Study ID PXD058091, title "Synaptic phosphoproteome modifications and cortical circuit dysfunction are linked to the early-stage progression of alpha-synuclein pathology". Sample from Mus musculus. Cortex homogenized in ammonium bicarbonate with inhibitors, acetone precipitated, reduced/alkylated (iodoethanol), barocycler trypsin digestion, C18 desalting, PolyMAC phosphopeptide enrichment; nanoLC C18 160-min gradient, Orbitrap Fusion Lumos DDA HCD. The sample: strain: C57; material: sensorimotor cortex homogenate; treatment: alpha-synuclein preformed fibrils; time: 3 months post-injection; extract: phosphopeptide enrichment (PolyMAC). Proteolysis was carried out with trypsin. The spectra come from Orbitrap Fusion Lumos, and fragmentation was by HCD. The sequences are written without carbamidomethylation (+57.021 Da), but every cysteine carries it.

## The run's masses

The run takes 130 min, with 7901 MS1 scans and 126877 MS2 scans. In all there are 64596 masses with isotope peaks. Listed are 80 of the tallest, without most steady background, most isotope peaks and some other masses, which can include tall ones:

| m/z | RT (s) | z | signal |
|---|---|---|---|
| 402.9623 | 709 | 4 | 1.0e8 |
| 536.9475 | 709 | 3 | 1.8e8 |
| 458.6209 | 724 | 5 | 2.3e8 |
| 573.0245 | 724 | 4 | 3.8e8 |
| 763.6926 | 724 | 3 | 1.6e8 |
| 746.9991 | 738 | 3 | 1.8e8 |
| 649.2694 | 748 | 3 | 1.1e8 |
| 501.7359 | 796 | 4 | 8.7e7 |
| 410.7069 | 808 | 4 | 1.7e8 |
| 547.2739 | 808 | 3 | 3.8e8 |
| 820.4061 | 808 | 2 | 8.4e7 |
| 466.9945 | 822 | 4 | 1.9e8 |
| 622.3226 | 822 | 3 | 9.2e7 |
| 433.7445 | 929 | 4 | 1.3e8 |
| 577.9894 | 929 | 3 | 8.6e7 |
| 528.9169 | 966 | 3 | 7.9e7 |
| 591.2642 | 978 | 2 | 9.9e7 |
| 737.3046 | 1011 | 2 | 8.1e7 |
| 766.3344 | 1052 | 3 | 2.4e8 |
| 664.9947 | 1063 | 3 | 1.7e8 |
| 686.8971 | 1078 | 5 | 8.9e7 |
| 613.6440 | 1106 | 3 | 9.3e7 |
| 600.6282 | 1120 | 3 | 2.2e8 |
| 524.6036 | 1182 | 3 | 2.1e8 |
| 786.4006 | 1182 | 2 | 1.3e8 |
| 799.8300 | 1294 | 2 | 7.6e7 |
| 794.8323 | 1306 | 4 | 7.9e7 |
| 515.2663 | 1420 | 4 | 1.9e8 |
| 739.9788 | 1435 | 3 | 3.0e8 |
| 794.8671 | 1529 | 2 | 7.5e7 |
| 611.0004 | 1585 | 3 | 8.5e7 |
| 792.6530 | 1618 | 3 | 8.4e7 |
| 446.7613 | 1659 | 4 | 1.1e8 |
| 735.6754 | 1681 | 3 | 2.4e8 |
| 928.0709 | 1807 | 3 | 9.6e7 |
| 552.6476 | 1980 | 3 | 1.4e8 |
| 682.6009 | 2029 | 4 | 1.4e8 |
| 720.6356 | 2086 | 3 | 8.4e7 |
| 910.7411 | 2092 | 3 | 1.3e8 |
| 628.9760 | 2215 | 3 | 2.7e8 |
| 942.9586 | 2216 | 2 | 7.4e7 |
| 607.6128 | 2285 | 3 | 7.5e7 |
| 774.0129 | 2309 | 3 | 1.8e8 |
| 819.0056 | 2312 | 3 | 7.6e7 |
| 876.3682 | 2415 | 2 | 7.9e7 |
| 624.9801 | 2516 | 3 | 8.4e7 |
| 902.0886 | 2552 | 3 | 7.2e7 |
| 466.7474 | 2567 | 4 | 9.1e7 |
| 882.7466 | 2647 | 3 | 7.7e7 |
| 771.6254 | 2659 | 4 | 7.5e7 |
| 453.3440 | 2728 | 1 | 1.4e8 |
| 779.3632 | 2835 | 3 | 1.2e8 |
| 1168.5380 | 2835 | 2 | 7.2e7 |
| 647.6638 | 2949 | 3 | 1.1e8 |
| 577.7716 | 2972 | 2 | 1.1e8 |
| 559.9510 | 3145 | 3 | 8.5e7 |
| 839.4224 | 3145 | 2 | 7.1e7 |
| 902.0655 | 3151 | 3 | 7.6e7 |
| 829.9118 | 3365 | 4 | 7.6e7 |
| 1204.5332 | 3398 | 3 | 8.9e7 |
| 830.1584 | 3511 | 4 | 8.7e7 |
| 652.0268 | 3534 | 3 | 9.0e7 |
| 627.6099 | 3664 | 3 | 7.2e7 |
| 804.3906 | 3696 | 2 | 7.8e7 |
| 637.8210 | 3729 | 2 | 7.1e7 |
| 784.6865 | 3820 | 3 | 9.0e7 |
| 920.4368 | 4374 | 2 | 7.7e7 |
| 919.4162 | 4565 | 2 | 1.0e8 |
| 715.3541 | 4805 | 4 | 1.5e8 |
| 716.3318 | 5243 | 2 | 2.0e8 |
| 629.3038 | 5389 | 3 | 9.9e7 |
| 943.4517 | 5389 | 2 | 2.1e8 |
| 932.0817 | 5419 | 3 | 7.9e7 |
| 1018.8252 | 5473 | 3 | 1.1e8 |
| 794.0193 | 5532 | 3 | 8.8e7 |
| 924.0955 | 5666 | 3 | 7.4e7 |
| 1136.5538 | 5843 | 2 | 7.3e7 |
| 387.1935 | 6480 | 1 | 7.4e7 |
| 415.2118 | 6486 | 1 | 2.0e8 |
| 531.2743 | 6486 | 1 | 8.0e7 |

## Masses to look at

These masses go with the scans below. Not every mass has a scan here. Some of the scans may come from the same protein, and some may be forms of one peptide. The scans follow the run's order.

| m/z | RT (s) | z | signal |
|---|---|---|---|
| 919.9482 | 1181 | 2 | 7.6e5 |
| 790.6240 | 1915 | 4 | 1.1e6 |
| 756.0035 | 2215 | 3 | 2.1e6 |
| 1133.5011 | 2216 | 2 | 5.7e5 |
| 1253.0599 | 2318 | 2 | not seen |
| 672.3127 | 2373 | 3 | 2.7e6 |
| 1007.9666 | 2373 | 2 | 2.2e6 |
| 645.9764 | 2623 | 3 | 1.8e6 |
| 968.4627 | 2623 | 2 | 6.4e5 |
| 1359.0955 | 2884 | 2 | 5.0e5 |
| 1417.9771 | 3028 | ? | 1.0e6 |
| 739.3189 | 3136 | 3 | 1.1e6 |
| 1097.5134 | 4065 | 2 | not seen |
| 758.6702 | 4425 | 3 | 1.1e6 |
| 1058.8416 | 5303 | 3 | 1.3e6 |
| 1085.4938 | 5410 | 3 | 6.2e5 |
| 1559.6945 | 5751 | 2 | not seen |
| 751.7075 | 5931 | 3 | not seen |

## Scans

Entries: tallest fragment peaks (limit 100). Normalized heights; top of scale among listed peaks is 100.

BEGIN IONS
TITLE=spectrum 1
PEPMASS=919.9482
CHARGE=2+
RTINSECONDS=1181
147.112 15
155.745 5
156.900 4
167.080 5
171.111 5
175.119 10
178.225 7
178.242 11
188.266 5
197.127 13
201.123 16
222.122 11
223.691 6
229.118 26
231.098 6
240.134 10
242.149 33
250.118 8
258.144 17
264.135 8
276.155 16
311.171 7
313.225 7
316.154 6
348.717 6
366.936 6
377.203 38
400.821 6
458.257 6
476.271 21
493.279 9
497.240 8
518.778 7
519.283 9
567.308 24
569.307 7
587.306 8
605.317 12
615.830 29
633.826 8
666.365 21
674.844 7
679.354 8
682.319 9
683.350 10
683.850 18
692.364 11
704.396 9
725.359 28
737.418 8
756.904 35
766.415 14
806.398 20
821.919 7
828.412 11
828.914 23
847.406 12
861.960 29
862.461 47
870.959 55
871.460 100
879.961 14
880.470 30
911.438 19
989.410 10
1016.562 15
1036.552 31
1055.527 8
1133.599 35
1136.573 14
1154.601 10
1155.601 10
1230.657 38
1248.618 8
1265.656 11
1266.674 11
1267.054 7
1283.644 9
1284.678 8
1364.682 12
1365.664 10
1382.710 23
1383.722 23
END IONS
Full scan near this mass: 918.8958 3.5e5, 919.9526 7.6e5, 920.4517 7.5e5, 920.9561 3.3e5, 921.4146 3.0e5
Peak identities:
147.112 y1
276.155 y2
377.203 y3
476.271 y4
605.317 y5
704.396 y6
1016.562 y9
229.118 b2
316.154 b3
682.319 b12²⁺
258.144 y2-H2O
458.257 y4-H2O
587.306 y5-H2O
756.904 y14-H3PO4²⁺
725.359 b7-H3PO4
989.410 b9-H2O
1265.656 b12-H3PO4
201.123 a2
870.959 precursor-H3PO4²⁺
911.438 precursor-NH3²⁺
871.460 precursor-H3PO4²⁺ 13C
Candidates, best first:
1. LDSPSRS[+79.9663]PSKVEVTEK - fair, 80%
2. LDSPS[+79.9663]RSPSKVEVTEK - speculative, 10%
Localization is not certain.
Protein: Phospholipid transfer protein C2CD2L (C2cd2l, Q80X80)

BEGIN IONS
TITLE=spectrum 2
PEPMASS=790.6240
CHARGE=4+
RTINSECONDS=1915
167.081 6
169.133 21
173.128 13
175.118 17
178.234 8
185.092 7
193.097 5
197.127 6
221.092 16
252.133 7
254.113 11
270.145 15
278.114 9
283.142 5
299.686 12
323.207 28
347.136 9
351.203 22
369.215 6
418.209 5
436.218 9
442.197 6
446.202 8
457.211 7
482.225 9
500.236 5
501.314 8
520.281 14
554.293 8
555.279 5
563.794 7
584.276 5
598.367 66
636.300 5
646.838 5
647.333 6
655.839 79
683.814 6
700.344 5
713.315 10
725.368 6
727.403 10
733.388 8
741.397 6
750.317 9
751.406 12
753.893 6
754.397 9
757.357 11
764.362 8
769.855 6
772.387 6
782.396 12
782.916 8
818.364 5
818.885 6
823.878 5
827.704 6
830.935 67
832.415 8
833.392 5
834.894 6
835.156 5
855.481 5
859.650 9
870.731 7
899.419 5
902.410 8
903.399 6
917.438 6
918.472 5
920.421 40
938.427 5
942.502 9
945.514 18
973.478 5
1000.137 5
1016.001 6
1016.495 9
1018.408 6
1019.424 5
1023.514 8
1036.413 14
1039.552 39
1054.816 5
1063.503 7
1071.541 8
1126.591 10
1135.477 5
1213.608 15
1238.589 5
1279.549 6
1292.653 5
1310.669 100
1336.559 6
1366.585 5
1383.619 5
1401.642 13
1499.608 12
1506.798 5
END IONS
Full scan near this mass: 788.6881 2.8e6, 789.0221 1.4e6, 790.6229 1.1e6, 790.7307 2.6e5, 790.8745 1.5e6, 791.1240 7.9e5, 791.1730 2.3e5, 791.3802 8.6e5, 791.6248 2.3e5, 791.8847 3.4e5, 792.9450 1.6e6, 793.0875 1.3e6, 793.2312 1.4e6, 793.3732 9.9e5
Peak identities:
175.118 y1
501.314 y4
598.367 y5
299.686 y5²⁺
727.403 y6
855.481 y7
942.502 y8
1039.552 y9
520.281 y9²⁺
1126.591 y10
563.794 y10²⁺
1213.608 y11
1310.669 y12
655.839 y12²⁺
1506.798 y14
753.893 y14²⁺
782.396 y15²⁺
830.935 y16²⁺
554.293 y16³⁺
1071.541 y21²⁺
899.419 y26³⁺
221.092 b2
278.114 b3
764.362 b8
1018.408 b10
1499.608 b15
750.317 b15²⁺
555.279 y10-NH3²⁺
1292.653 y12-H2O
646.838 y12-H2O²⁺
647.333 y12-NH3²⁺
347.136 b4-H2O
446.202 b5-H2O
833.392 b9-H2O
920.421 b10-H3PO4
1366.585 b14-H2O
1401.642 b15-H3PO4
193.097 a2
167.081 int. PS-H2O
169.133 int. PV-CO
185.092 int. PS
197.127 int. PV
252.133 int. PGP
270.145 int. PAT
351.203 int. PGPV
482.225 int. PPATD
636.300 int. PSQEPP
754.397 y14²⁺ 13C
Candidates, best first:
1. YGGSVGSRSS[+79.9663]PPATDPGPVPSSPSQEPPTKR - tentative, 40%
2. YGGSVGSRS[+79.9663]SPPATDPGPVPSSPSQEPPTKR - speculative, 20%
3. YGGS[+79.9663]VGSRSSPPATDPGPVPSSPSQEPPTKR - speculative, 15%
4. YGGSVGS[+79.9663]RSSPPATDPGPVPSSPSQEPPTKR - speculative, 15%
Localization is not certain.
Protein: UBX domain-containing protein 1 (Ubxn1, Q922Y1)

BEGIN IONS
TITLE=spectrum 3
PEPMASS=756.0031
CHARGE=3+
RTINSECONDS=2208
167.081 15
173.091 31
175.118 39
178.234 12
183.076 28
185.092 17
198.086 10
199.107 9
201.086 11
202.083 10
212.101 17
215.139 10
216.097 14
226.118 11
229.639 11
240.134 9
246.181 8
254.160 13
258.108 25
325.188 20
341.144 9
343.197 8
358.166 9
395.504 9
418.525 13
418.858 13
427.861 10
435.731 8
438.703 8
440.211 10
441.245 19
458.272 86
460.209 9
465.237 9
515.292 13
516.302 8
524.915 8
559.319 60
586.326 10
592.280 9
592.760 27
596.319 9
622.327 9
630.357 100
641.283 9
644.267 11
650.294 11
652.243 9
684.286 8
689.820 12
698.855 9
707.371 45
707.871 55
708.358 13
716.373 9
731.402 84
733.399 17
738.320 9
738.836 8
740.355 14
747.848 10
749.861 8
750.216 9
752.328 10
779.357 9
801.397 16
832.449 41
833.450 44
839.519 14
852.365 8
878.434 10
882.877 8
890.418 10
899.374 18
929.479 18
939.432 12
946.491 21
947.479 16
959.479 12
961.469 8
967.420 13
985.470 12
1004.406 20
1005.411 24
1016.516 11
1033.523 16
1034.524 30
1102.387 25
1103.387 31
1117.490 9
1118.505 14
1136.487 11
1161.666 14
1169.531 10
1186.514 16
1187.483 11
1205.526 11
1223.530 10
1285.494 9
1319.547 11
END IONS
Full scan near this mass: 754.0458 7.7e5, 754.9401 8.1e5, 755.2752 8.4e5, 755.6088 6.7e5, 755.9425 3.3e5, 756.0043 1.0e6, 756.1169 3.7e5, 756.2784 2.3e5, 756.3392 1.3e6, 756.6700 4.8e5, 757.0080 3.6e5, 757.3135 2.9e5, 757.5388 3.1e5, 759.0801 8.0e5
Peak identities:
175.118 y1
458.272 y4
229.639 y4²⁺
559.319 y5
630.357 y6
731.402 y7
832.449 y8
946.491 y9
1033.523 y10
201.086 b2
258.108 b3
441.245 y4-NH3
465.237 y9-NH3²⁺
183.076 b2-H2O
440.211 b5-H3PO4
1102.387 b10-H2O
652.243 b12-NH3²⁺
173.091 a2
167.081 int. PS-H2O
185.092 int. PS
198.086 int. QS-H2O
199.107 int. TP
202.083 int. SN
216.097 int. QS
833.450 y8 13C
1103.387 b10-H2O 13C
Candidates, best first:
1. EAGLS[+79.9663]QSHDDLSNTTATPSVR - fair, 70%
2. EAGLSQS[+79.9663]HDDLSNTTATPSVR - speculative, 25%
Localization is not certain.
Protein: Phospholipid transfer protein C2CD2L (C2cd2l, Q80X80)

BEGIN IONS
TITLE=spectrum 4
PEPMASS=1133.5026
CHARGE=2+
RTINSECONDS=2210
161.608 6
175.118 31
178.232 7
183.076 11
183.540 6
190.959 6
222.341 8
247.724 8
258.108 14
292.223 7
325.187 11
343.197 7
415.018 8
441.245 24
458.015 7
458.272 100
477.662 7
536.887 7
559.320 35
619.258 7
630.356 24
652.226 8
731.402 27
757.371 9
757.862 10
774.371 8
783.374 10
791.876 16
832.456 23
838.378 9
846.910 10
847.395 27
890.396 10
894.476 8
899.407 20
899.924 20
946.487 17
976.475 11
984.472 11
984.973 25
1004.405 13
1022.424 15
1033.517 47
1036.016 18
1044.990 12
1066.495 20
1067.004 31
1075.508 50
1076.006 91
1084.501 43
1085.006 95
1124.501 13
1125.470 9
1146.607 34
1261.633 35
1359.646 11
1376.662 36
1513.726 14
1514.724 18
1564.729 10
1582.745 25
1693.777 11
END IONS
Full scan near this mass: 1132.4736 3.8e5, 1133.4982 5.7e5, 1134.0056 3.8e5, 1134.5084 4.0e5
Peak identities:
175.118 y1
458.272 y4
559.320 y5
630.356 y6
731.402 y7
832.456 y8
946.487 y9
1033.517 y10
1146.607 y11
1261.633 y12
1376.662 y13
1513.726 y14
757.371 y14²⁺
258.108 b3
441.245 y4-NH3
1359.646 y13-NH3
1582.745 y15-H3PO4
791.876 y15-H3PO4²⁺
899.407 y17-H3PO4²⁺
984.472 y19-H3PO4²⁺
183.076 b2-H2O
1022.424 b10-H3PO4
1084.501 precursor-H3PO4²⁺
1124.501 precursor-H2O²⁺
1085.006 precursor-H3PO4²⁺ 13C
1514.724 y14 13C
Candidates, best first:
1. EAGLSQS[+79.9663]HDDLSNTTATPSVR - good, 95%
Protein: Phospholipid transfer protein C2CD2L (C2cd2l, Q80X80)

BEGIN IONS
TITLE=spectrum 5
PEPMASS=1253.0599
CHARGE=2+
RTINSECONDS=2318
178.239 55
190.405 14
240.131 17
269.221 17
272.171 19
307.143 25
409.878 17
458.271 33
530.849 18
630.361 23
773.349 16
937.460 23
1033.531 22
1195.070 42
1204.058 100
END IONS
Peak identities:
458.271 y4
630.361 y6
1033.531 y10
240.131 b2
1204.058 precursor-H3PO4²⁺
Candidates, best first:
1. [-17.0265]-QKEAGLSQS[+79.9663]HDDLSNTTATPSVR - speculative, 25%
2. [-17.0265]-QKEAGLS[+79.9663]QSHDDLSNTTATPSVR - speculative, 25%
Localization is not certain.
Protein: Phospholipid transfer protein C2CD2L (C2cd2l, Q80X80), if the peptide is right

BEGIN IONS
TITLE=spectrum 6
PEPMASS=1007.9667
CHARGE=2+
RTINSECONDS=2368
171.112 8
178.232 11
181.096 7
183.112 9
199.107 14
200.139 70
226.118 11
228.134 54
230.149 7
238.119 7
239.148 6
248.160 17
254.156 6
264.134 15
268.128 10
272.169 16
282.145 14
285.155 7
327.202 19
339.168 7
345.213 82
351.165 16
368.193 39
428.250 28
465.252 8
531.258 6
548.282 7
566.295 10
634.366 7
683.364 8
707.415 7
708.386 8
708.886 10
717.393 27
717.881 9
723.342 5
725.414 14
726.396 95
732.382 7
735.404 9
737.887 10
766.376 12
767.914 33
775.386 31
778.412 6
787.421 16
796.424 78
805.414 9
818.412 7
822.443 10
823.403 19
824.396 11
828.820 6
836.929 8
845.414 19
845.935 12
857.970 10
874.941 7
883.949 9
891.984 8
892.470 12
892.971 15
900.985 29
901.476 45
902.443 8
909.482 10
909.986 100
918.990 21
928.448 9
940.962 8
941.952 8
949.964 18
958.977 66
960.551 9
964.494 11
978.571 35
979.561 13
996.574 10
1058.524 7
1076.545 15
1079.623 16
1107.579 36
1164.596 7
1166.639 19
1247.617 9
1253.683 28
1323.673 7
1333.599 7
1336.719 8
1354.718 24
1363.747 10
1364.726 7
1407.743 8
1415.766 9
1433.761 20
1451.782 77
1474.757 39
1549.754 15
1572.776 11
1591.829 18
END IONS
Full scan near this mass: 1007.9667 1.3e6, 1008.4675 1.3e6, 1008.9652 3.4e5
Peak identities:
248.160 y2
345.213 y3
823.403 y7
1076.545 y9
1549.754 y14
775.386 y14²⁺
228.134 b2
285.155 b3
230.149 y2-H2O
327.202 y3-H2O
428.250 y4-H3PO4
725.414 y7-H3PO4
978.571 y9-H3PO4
1079.623 y10-H3PO4
1166.639 y11-H3PO4
1253.683 y12-H3PO4
1354.718 y13-H3PO4
1451.782 y14-H3PO4
726.396 y14-H3PO4²⁺
766.376 y14-H2O²⁺
845.414 y16-H3PO4²⁺
268.128 b3-NH3
368.193 b4-H3PO4
566.295 b6-H3PO4
200.139 a2
958.977 precursor-H3PO4²⁺
171.112 int. LG
181.096 int. PT-H2O
199.107 int. PT
Candidates, best first:
1. NLGT[+79.9663]PTSSTPRPSIT[+79.9663]PTK - good, 95%
Protein: Phospholipid transfer protein C2CD2L (C2cd2l, Q80X80)

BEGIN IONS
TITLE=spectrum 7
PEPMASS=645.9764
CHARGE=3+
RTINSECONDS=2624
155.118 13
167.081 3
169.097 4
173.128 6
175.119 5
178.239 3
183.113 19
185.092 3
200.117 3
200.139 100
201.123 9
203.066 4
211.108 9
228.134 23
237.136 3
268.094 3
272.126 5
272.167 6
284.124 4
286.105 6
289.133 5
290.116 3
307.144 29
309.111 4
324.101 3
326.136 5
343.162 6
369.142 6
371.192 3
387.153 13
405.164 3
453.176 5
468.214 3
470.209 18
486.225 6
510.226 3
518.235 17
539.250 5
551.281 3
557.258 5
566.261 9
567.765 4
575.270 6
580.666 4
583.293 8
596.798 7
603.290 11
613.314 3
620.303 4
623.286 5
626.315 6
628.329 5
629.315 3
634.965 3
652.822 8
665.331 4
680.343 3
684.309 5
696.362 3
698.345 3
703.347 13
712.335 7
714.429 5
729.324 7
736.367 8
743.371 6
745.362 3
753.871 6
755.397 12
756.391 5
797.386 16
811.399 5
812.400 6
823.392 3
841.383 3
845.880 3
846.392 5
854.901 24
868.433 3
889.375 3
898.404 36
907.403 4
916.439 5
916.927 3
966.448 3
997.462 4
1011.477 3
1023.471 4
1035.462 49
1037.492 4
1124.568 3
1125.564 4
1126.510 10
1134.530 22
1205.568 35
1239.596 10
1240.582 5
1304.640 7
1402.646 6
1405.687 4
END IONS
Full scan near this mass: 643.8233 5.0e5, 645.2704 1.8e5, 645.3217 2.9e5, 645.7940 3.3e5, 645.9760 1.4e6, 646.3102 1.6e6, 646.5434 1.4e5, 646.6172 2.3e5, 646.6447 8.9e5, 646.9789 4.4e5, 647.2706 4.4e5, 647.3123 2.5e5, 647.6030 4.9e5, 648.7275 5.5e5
Peak identities:
307.144 y2
470.209 y3
583.293 y4
712.335 y5
841.383 y6
898.404 y7
1035.462 y8
518.235 y8²⁺
1134.530 y9
567.765 y9²⁺
1205.568 y10
603.290 y10²⁺
1304.640 y11
652.822 y11²⁺
1405.687 y12
703.347 y12²⁺
753.871 y13²⁺
797.386 y14²⁺
854.901 y15²⁺
228.134 b2
343.162 b3
289.133 y2-H2O
290.116 y2-NH3
566.261 y4-NH3
745.362 y13-NH3²⁺
846.392 y15-NH3²⁺
211.108 b2-NH3
326.136 b3-NH3
200.139 a2
173.128 int. TV-CO
183.113 int. TV-H2O
201.123 int. TV
203.066 int. DS
237.136 int. VH
324.101 int. YC
405.164 int. DSTT
453.176 int. HGEE
Candidates, best first:
1. NLDSTTVAVHGEEIYCK - firm, 99%
Protein: Cysteine and glycine-rich protein 1 (Csrp1, P97315)

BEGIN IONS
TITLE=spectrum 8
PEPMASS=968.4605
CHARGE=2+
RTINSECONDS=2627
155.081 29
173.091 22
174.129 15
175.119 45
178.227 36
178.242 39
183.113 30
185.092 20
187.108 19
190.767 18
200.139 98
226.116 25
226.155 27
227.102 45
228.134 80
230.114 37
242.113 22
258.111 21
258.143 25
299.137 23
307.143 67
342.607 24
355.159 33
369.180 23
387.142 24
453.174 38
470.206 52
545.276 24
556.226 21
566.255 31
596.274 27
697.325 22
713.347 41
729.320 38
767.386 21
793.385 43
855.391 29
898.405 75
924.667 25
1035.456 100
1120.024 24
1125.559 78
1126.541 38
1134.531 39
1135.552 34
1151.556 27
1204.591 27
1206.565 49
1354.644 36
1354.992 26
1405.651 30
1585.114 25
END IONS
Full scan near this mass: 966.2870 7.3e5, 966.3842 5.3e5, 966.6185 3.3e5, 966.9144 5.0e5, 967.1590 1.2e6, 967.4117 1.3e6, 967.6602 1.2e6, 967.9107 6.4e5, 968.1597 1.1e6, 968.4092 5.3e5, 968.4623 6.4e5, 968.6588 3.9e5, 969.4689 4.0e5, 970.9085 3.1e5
Same neutral mass as scan 7, in a different charge state and at about the same time. Shared peaks include that scan's b2, y2, y3, y7, y8 and y9.
Peak identities:
307.143 y2
470.206 y3
898.405 y7
1035.456 y8
1134.531 y9
228.134 b2
453.174 y3-NH3
713.347 b7-H2O
1206.565 b12-H2O
200.139 a2
Candidates, best first:
1. NLDSTTVAVHGEEIYCK - good, 90%
Protein: Cysteine and glycine-rich protein 1 (Csrp1, P97315)

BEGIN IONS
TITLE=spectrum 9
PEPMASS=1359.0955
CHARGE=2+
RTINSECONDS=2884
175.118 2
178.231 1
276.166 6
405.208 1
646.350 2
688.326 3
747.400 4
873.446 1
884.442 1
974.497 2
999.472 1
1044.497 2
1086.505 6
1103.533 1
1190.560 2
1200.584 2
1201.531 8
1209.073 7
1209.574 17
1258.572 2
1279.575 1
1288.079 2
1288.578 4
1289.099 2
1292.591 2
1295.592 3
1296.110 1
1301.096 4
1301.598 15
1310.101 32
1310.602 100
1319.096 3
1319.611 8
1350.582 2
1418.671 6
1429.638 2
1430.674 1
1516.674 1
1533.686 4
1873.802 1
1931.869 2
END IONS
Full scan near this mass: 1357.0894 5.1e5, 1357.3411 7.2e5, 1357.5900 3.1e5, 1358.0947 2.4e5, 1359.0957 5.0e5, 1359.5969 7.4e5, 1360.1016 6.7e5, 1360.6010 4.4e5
Peak identities:
175.118 y1
276.166 y2
405.208 y3
646.350 y6
747.400 y7
688.326 b6
1086.505 b10
1201.531 b11
1429.638 b13
1516.674 b14
873.446 y9-H3PO4
974.497 y10-H3PO4
1103.533 y11-H3PO4
1190.560 y12-H3PO4
1319.611 y13-H3PO4
1418.671 y14-H3PO4
1931.869 y19-H3PO4
1044.497 y20-H3PO4²⁺
1209.073 y23-H3PO4²⁺
1310.101 precursor-H3PO4²⁺
1350.582 precursor-NH3²⁺
1209.574 y23-H3PO4²⁺ 13C
Candidates, best first:
1. SDISERPSVDDVESETGS[+79.9663]TGALETR - fair, 80%
2. SDISERPSVDDVESET[+79.9663]GSTGALETR - speculative, 15%
Localization is not certain.
Protein: Phospholipid transfer protein C2CD2L (C2cd2l, Q80X80)

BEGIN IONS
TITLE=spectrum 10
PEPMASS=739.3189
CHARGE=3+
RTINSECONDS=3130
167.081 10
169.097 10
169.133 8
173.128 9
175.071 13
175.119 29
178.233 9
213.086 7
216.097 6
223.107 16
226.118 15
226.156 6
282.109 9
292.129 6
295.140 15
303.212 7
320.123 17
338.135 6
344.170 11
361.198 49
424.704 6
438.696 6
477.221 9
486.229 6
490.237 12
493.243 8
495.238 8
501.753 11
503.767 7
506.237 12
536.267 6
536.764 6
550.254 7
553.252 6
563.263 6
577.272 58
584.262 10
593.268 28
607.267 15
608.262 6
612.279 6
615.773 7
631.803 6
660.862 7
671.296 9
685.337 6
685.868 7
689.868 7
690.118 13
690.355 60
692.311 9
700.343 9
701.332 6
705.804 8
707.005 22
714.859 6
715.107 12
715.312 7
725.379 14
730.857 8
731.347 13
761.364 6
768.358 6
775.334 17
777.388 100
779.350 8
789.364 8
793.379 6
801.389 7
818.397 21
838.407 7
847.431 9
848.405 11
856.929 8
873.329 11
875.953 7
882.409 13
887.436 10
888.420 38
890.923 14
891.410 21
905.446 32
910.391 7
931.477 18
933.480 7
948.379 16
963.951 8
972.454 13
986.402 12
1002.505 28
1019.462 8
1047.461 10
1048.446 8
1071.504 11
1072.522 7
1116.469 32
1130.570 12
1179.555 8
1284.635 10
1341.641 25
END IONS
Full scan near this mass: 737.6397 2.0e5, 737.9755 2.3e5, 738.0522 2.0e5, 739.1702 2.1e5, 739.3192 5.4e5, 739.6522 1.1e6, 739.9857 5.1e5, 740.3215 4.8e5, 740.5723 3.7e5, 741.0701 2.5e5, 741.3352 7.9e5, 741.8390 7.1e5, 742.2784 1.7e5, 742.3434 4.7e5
Peak identities:
175.119 y1
361.198 y2
490.237 y3
577.272 y4
690.355 y5
777.388 y6
905.446 y7
1002.505 y8
501.753 y8²⁺
175.071 b2
338.135 b3
948.379 b10
344.170 y2-NH3
887.436 y7-H2O
888.420 y7-NH3
493.243 y8-NH3²⁺
536.267 y9-H3PO4²⁺
1284.635 y12-H3PO4
1341.641 y13-H3PO4
890.923 y17-H3PO4²⁺
972.454 y18-H3PO4²⁺
320.123 b3-H2O
1116.469 b12-H3PO4
607.267 b13-H3PO4²⁺
671.296 b14-H3PO4²⁺
216.097 int. SQ
226.118 int. PQ
536.764 y9-H3PO4²⁺ 13C
Candidates, best first:
1. SSYSSQHGGGVS[+79.9663]PQSLSEWR - firm, 99%
Protein: Membrane-associated phosphatidylinositol transfer protein 1 (Pitpnm1, O35954)

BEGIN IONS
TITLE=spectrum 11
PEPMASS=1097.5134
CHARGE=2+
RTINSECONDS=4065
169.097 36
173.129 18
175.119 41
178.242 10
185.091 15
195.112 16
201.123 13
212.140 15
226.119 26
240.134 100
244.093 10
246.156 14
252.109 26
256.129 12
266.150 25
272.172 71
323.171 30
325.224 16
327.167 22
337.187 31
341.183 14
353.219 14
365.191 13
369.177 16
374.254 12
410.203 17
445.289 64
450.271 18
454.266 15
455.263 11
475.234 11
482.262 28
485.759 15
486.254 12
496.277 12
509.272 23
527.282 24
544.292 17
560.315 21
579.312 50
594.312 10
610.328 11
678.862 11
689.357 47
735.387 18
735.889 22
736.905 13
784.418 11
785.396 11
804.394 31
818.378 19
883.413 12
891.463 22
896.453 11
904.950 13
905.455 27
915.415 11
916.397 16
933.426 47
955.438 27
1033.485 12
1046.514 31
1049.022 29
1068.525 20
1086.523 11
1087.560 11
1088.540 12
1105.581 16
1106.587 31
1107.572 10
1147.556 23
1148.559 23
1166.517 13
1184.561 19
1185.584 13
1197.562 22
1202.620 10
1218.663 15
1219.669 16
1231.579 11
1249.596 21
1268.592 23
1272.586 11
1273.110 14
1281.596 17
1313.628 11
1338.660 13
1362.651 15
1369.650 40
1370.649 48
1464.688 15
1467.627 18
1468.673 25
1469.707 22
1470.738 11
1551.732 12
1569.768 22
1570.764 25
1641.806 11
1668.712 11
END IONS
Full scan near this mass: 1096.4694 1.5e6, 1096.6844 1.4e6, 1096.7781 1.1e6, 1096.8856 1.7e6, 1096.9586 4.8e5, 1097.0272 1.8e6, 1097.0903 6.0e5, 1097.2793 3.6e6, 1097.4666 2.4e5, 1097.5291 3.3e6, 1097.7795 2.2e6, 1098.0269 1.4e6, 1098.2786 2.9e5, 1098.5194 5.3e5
Peak identities:
175.119 y1
272.172 y2
1467.627 y12
201.123 b2
527.282 b6
1570.764 b15
818.378 y7-H3PO4
955.438 y8-H3PO4
1068.525 y9-H3PO4
1197.562 y10-H3PO4
1268.592 y11-H3PO4
1369.650 y12-H3PO4
1569.768 y14-H3PO4
904.950 y17-H3PO4²⁺
509.272 b6-H2O
173.129 a2
240.134 int. PAA
256.129 int. SPA
327.167 int. SPAA
341.183 int. PAAT
905.455 y17-H3PO4²⁺ 13C
1370.649 y12-H3PO4 13C
Candidates, best first:
1. SLSPAATVTAELHYEQGS[+79.9663]PR - firm, 99%
Protein: Phospholipid transfer protein C2CD2L (C2cd2l, Q80X80)

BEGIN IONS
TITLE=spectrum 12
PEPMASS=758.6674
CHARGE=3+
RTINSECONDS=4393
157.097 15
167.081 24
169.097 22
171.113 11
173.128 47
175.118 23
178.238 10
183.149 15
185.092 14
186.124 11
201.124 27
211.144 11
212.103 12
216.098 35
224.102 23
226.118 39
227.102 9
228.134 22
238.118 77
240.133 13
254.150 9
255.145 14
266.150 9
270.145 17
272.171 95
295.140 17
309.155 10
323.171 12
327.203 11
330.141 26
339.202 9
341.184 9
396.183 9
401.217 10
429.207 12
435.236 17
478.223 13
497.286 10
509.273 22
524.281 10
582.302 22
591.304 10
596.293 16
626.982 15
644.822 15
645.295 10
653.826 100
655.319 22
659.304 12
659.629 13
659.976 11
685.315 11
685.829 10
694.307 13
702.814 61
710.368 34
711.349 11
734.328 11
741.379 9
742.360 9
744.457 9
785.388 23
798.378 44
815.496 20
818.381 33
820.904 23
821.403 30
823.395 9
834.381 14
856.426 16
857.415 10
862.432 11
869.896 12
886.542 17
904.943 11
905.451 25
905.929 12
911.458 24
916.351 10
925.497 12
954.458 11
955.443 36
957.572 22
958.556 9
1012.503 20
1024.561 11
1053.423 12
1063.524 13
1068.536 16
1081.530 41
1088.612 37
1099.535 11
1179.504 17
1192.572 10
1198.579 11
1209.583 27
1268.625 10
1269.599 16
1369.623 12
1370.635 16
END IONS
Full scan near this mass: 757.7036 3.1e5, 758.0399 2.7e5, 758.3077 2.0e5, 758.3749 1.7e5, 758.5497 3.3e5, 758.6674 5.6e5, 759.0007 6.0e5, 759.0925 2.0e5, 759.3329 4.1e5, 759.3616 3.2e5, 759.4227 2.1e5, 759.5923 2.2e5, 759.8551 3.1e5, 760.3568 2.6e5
Relative to scan 11, this peptide measures about 79.97 Da heavier. Shared peaks include that scan's b2, y1 and y2.
Peak identities:
175.118 y1
272.171 y2
916.351 y7
1053.423 y8
734.328 y12²⁺
834.381 y14²⁺
869.896 y15²⁺
201.124 b2
255.145 y2-NH3
655.319 y6-H3PO4
818.381 y7-H3PO4
955.443 y8-H3PO4
478.223 y8-H3PO4²⁺
1068.536 y9-H3PO4
1268.625 y11-H3PO4
1369.623 y12-H3PO4
685.315 y12-H3PO4²⁺
785.388 y14-H3PO4²⁺
820.904 y15-H3PO4²⁺
856.426 y16-H3PO4²⁺
904.943 y17-H3PO4²⁺
270.145 b3-H3PO4
509.273 b6-H3PO4
173.128 a2
240.133 int. PAA
341.184 int. PAAT
821.403 y15-H3PO4²⁺ 13C
1370.635 y12-H3PO4 13C
Candidates, best first:
1. SLS[+79.9663]PAATVTAELHYEQGS[+79.9663]PR - good, 95%
Protein: Phospholipid transfer protein C2CD2L (C2cd2l, Q80X80)

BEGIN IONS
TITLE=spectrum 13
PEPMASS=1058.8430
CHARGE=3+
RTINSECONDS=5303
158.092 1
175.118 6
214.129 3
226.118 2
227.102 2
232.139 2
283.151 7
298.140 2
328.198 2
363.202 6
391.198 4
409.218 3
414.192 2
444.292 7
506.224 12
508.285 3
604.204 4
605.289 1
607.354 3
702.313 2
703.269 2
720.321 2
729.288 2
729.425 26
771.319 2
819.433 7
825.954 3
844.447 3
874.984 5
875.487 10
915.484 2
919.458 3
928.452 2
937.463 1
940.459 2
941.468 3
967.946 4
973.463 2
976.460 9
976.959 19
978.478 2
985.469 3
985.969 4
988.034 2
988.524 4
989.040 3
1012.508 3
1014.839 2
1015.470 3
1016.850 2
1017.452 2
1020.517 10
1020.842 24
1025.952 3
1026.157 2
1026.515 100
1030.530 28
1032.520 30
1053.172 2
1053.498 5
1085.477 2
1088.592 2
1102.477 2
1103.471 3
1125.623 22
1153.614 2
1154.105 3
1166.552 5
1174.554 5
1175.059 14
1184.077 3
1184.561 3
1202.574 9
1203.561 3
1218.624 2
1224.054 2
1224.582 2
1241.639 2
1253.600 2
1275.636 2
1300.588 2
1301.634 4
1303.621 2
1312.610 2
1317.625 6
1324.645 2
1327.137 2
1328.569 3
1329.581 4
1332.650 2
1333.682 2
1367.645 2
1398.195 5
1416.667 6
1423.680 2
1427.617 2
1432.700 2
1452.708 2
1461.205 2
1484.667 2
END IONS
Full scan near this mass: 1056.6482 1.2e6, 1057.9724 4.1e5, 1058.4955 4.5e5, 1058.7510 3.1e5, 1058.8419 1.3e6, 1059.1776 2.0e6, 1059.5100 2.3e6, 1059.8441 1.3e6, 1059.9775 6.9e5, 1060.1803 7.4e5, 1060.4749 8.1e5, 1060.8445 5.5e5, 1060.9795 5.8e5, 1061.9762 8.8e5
Peak identities:
175.118 y1
232.139 y2
444.292 y4
729.425 y7
844.447 y8
915.484 y9
1125.623 y11
874.984 y17²⁺
988.034 y19²⁺
1153.614 y22²⁺
214.129 b2
158.092 y1-NH3
328.198 y3-NH3
283.151 b3-H3PO4
414.192 b4-H3PO4
771.319 b7-H3PO4
1102.477 b10-H3PO4
1328.569 b12-H3PO4
1484.667 b14-H3PO4
976.460 b18-H3PO4²⁺
1174.554 b22-H3PO4²⁺
1053.172 precursor-NH3³⁺
875.487 y17²⁺ 13C
976.959 b18-H3PO4²⁺ 13C
1053.498 precursor-NH3³⁺ 13C
1103.471 b10-H3PO4 13C
1175.059 b22-H3PO4²⁺ 13C
1329.581 b12-H3PO4 13C
Candidates, best first:
1. RGS[+79.9663]MNNEMLSPEVGPVRDPLADGVEVLGR - firm, 98%
Protein: Membrane-associated phosphatidylinositol transfer protein 1 (Pitpnm1, O35954)

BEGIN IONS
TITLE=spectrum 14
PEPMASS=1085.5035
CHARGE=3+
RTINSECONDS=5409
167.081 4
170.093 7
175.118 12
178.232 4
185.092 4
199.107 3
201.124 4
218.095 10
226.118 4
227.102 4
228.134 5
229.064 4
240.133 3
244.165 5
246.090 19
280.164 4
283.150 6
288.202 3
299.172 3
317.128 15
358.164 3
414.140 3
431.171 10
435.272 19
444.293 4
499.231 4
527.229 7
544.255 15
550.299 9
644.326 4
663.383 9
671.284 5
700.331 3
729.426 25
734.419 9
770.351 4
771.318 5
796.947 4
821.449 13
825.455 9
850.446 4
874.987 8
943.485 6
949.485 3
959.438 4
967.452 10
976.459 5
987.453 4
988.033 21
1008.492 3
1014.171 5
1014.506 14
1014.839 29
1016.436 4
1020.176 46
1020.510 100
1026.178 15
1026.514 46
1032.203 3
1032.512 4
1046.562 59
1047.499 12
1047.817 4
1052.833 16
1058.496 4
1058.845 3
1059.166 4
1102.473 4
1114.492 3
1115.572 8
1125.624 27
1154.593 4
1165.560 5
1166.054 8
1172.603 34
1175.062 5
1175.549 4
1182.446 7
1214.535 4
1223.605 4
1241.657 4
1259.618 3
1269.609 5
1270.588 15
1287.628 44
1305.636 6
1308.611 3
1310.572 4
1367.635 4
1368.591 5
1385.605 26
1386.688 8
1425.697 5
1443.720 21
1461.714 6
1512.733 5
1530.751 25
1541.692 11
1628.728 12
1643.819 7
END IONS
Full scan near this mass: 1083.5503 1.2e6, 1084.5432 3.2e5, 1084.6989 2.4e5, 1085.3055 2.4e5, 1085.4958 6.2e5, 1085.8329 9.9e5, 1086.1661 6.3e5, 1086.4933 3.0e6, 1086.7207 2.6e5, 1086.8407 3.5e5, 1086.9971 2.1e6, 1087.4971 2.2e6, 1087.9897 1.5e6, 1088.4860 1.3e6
Relative to scan 13, the neutral mass is about 79.98 Da heavier. The peaks in common include scan 13's y1, y4, y7, y11, y17²⁺ and y19²⁺.
Peak identities:
175.118 y1
444.293 y4
729.426 y7
1125.624 y11
796.947 y15²⁺
825.455 y16²⁺
874.987 y17²⁺
988.033 y19²⁺
283.150 b3-H3PO4
771.318 b7-H3PO4
1182.446 b10-H3PO4
1016.436 b18-H3PO4²⁺
1214.535 b22-H3PO4²⁺
1052.833 precursor-H3PO4³⁺
Candidates, best first:
1. RGS[+79.9663]MNNEMLS[+79.9663]PEVGPVRDPLADGVEVLGR - good, 90%
Protein: Membrane-associated phosphatidylinositol transfer protein 1 (Pitpnm1, O35954)

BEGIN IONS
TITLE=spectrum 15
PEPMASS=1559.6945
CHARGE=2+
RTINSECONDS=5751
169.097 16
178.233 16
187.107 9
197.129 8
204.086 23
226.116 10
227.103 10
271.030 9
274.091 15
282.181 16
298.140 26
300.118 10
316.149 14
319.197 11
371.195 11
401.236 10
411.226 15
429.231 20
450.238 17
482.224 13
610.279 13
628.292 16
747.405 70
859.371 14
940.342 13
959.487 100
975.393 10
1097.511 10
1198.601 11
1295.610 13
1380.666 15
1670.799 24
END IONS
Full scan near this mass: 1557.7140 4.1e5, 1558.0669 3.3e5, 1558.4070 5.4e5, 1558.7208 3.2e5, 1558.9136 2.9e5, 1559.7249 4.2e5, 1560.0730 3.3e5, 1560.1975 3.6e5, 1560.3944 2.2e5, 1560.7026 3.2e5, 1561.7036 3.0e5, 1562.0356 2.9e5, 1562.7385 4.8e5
Peak identities:
319.197 y3
450.238 y4
747.405 y7
959.487 y9
859.371 b7-H2O
975.393 b8-NH3
197.129 int. VP
Candidates, best first:
1. WNSNDFIDAFAS[+79.9663]PTEVEGVPDPTVMATK - tentative, 40%
2. WNSNDFIDAFASPT[+79.9663]EVEGVPDPTVMATK - speculative, 10%
3. WNS[+79.9663]NDFIDAFASPTEVEGVPDPTVMATK - speculative, 10%
Localization is not certain.
Protein: Membrane-associated phosphatidylinositol transfer protein 1 (Pitpnm1, O35954), if the peptide is right

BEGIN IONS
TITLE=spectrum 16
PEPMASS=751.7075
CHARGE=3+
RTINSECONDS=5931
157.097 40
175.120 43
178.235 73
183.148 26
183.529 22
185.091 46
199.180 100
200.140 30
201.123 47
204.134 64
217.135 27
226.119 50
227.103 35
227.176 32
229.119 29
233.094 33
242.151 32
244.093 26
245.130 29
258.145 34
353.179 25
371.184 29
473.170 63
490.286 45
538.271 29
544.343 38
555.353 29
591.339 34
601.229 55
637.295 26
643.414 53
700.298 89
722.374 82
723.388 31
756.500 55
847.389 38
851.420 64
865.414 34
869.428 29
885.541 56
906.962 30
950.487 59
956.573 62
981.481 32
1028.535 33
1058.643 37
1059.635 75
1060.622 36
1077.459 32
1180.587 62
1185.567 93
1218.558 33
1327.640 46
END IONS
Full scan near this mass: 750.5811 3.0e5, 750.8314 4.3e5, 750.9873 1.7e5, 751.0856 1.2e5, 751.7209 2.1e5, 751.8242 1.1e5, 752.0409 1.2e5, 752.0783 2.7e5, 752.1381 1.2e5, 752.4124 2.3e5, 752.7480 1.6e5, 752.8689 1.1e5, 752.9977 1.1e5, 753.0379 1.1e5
Peak identities:
490.286 y4
591.339 y5
722.374 y6
851.420 y7
950.487 y8
1180.587 y10
1327.640 y11
227.176 b2
258.145 y2-H2O
353.179 y6-NH3²⁺
199.180 a2
473.170 int. PEMD
601.229 int. PEMDQ
700.298 int. PEMDQV
Candidates, best first:
1. LIPEMDQVFTEVEMTTLEK - good, 90%
Protein: Hypoxia up-regulated protein 1 (Hyou1, Q9JKR6)

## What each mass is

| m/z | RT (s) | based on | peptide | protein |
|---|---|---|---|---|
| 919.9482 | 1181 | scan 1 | LDSPSRS[+79.9663]PSKVEVTEK (site uncertain) | C2cd2l |
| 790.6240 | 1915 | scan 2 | YGGSVGSRSS[+79.9663]PPATDPGPVPSSPSQEPPTKR (site uncertain) | Ubxn1 |
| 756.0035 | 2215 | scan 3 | EAGLS[+79.9663]QSHDDLSNTTATPSVR (site uncertain) | C2cd2l |
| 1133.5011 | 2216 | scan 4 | EAGLSQS[+79.9663]HDDLSNTTATPSVR | C2cd2l |
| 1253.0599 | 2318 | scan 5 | [-17.0265]-QKEAGLSQS[+79.9663]HDDLSNTTATPSVR (only a guess) | C2cd2l, if the peptide is right |
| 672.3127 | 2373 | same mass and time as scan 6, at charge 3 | NLGT[+79.9663]PTSSTPRPSIT[+79.9663]PTK | C2cd2l |
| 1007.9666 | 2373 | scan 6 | NLGT[+79.9663]PTSSTPRPSIT[+79.9663]PTK | C2cd2l |
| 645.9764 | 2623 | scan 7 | NLDSTTVAVHGEEIYCK | Csrp1 |
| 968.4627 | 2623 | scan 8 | NLDSTTVAVHGEEIYCK | Csrp1 |
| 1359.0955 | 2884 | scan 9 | SDISERPSVDDVESETGS[+79.9663]TGALETR (site uncertain) | C2cd2l |
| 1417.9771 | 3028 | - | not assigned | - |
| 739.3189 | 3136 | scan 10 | SSYSSQHGGGVS[+79.9663]PQSLSEWR | Pitpnm1 |
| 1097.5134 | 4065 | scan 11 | SLSPAATVTAELHYEQGS[+79.9663]PR | C2cd2l |
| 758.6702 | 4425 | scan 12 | SLS[+79.9663]PAATVTAELHYEQGS[+79.9663]PR | C2cd2l |
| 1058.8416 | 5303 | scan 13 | RGS[+79.9663]MNNEMLSPEVGPVRDPLADGVEVLGR | Pitpnm1 |
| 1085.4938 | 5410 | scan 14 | RGS[+79.9663]MNNEMLS[+79.9663]PEVGPVRDPLADGVEVLGR | Pitpnm1 |
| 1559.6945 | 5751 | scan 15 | WNSNDFIDAFAS[+79.9663]PTEVEGVPDPTVMATK (only a guess) | Pitpnm1, if the peptide is right |
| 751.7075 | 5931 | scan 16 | LIPEMDQVFTEVEMTTLEK | Hyou1 |

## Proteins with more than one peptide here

- Scans 1, 3, 4, 6, 9, 11 and 12: 5 peptides of Phospholipid transfer protein C2CD2L (C2cd2l, Q80X80). These scans cover residues 394-431, 462-477, 606-630 and 656-676 of its 706 residues. Scan 5 may belong here too.
- Scans 10, 13 and 14: 2 peptides of Membrane-associated phosphatidylinositol transfer protein 1 (Pitpnm1, O35954). These scans cover residues 315-334 and 591-619 of its 1243 residues. Scan 15 may belong here too.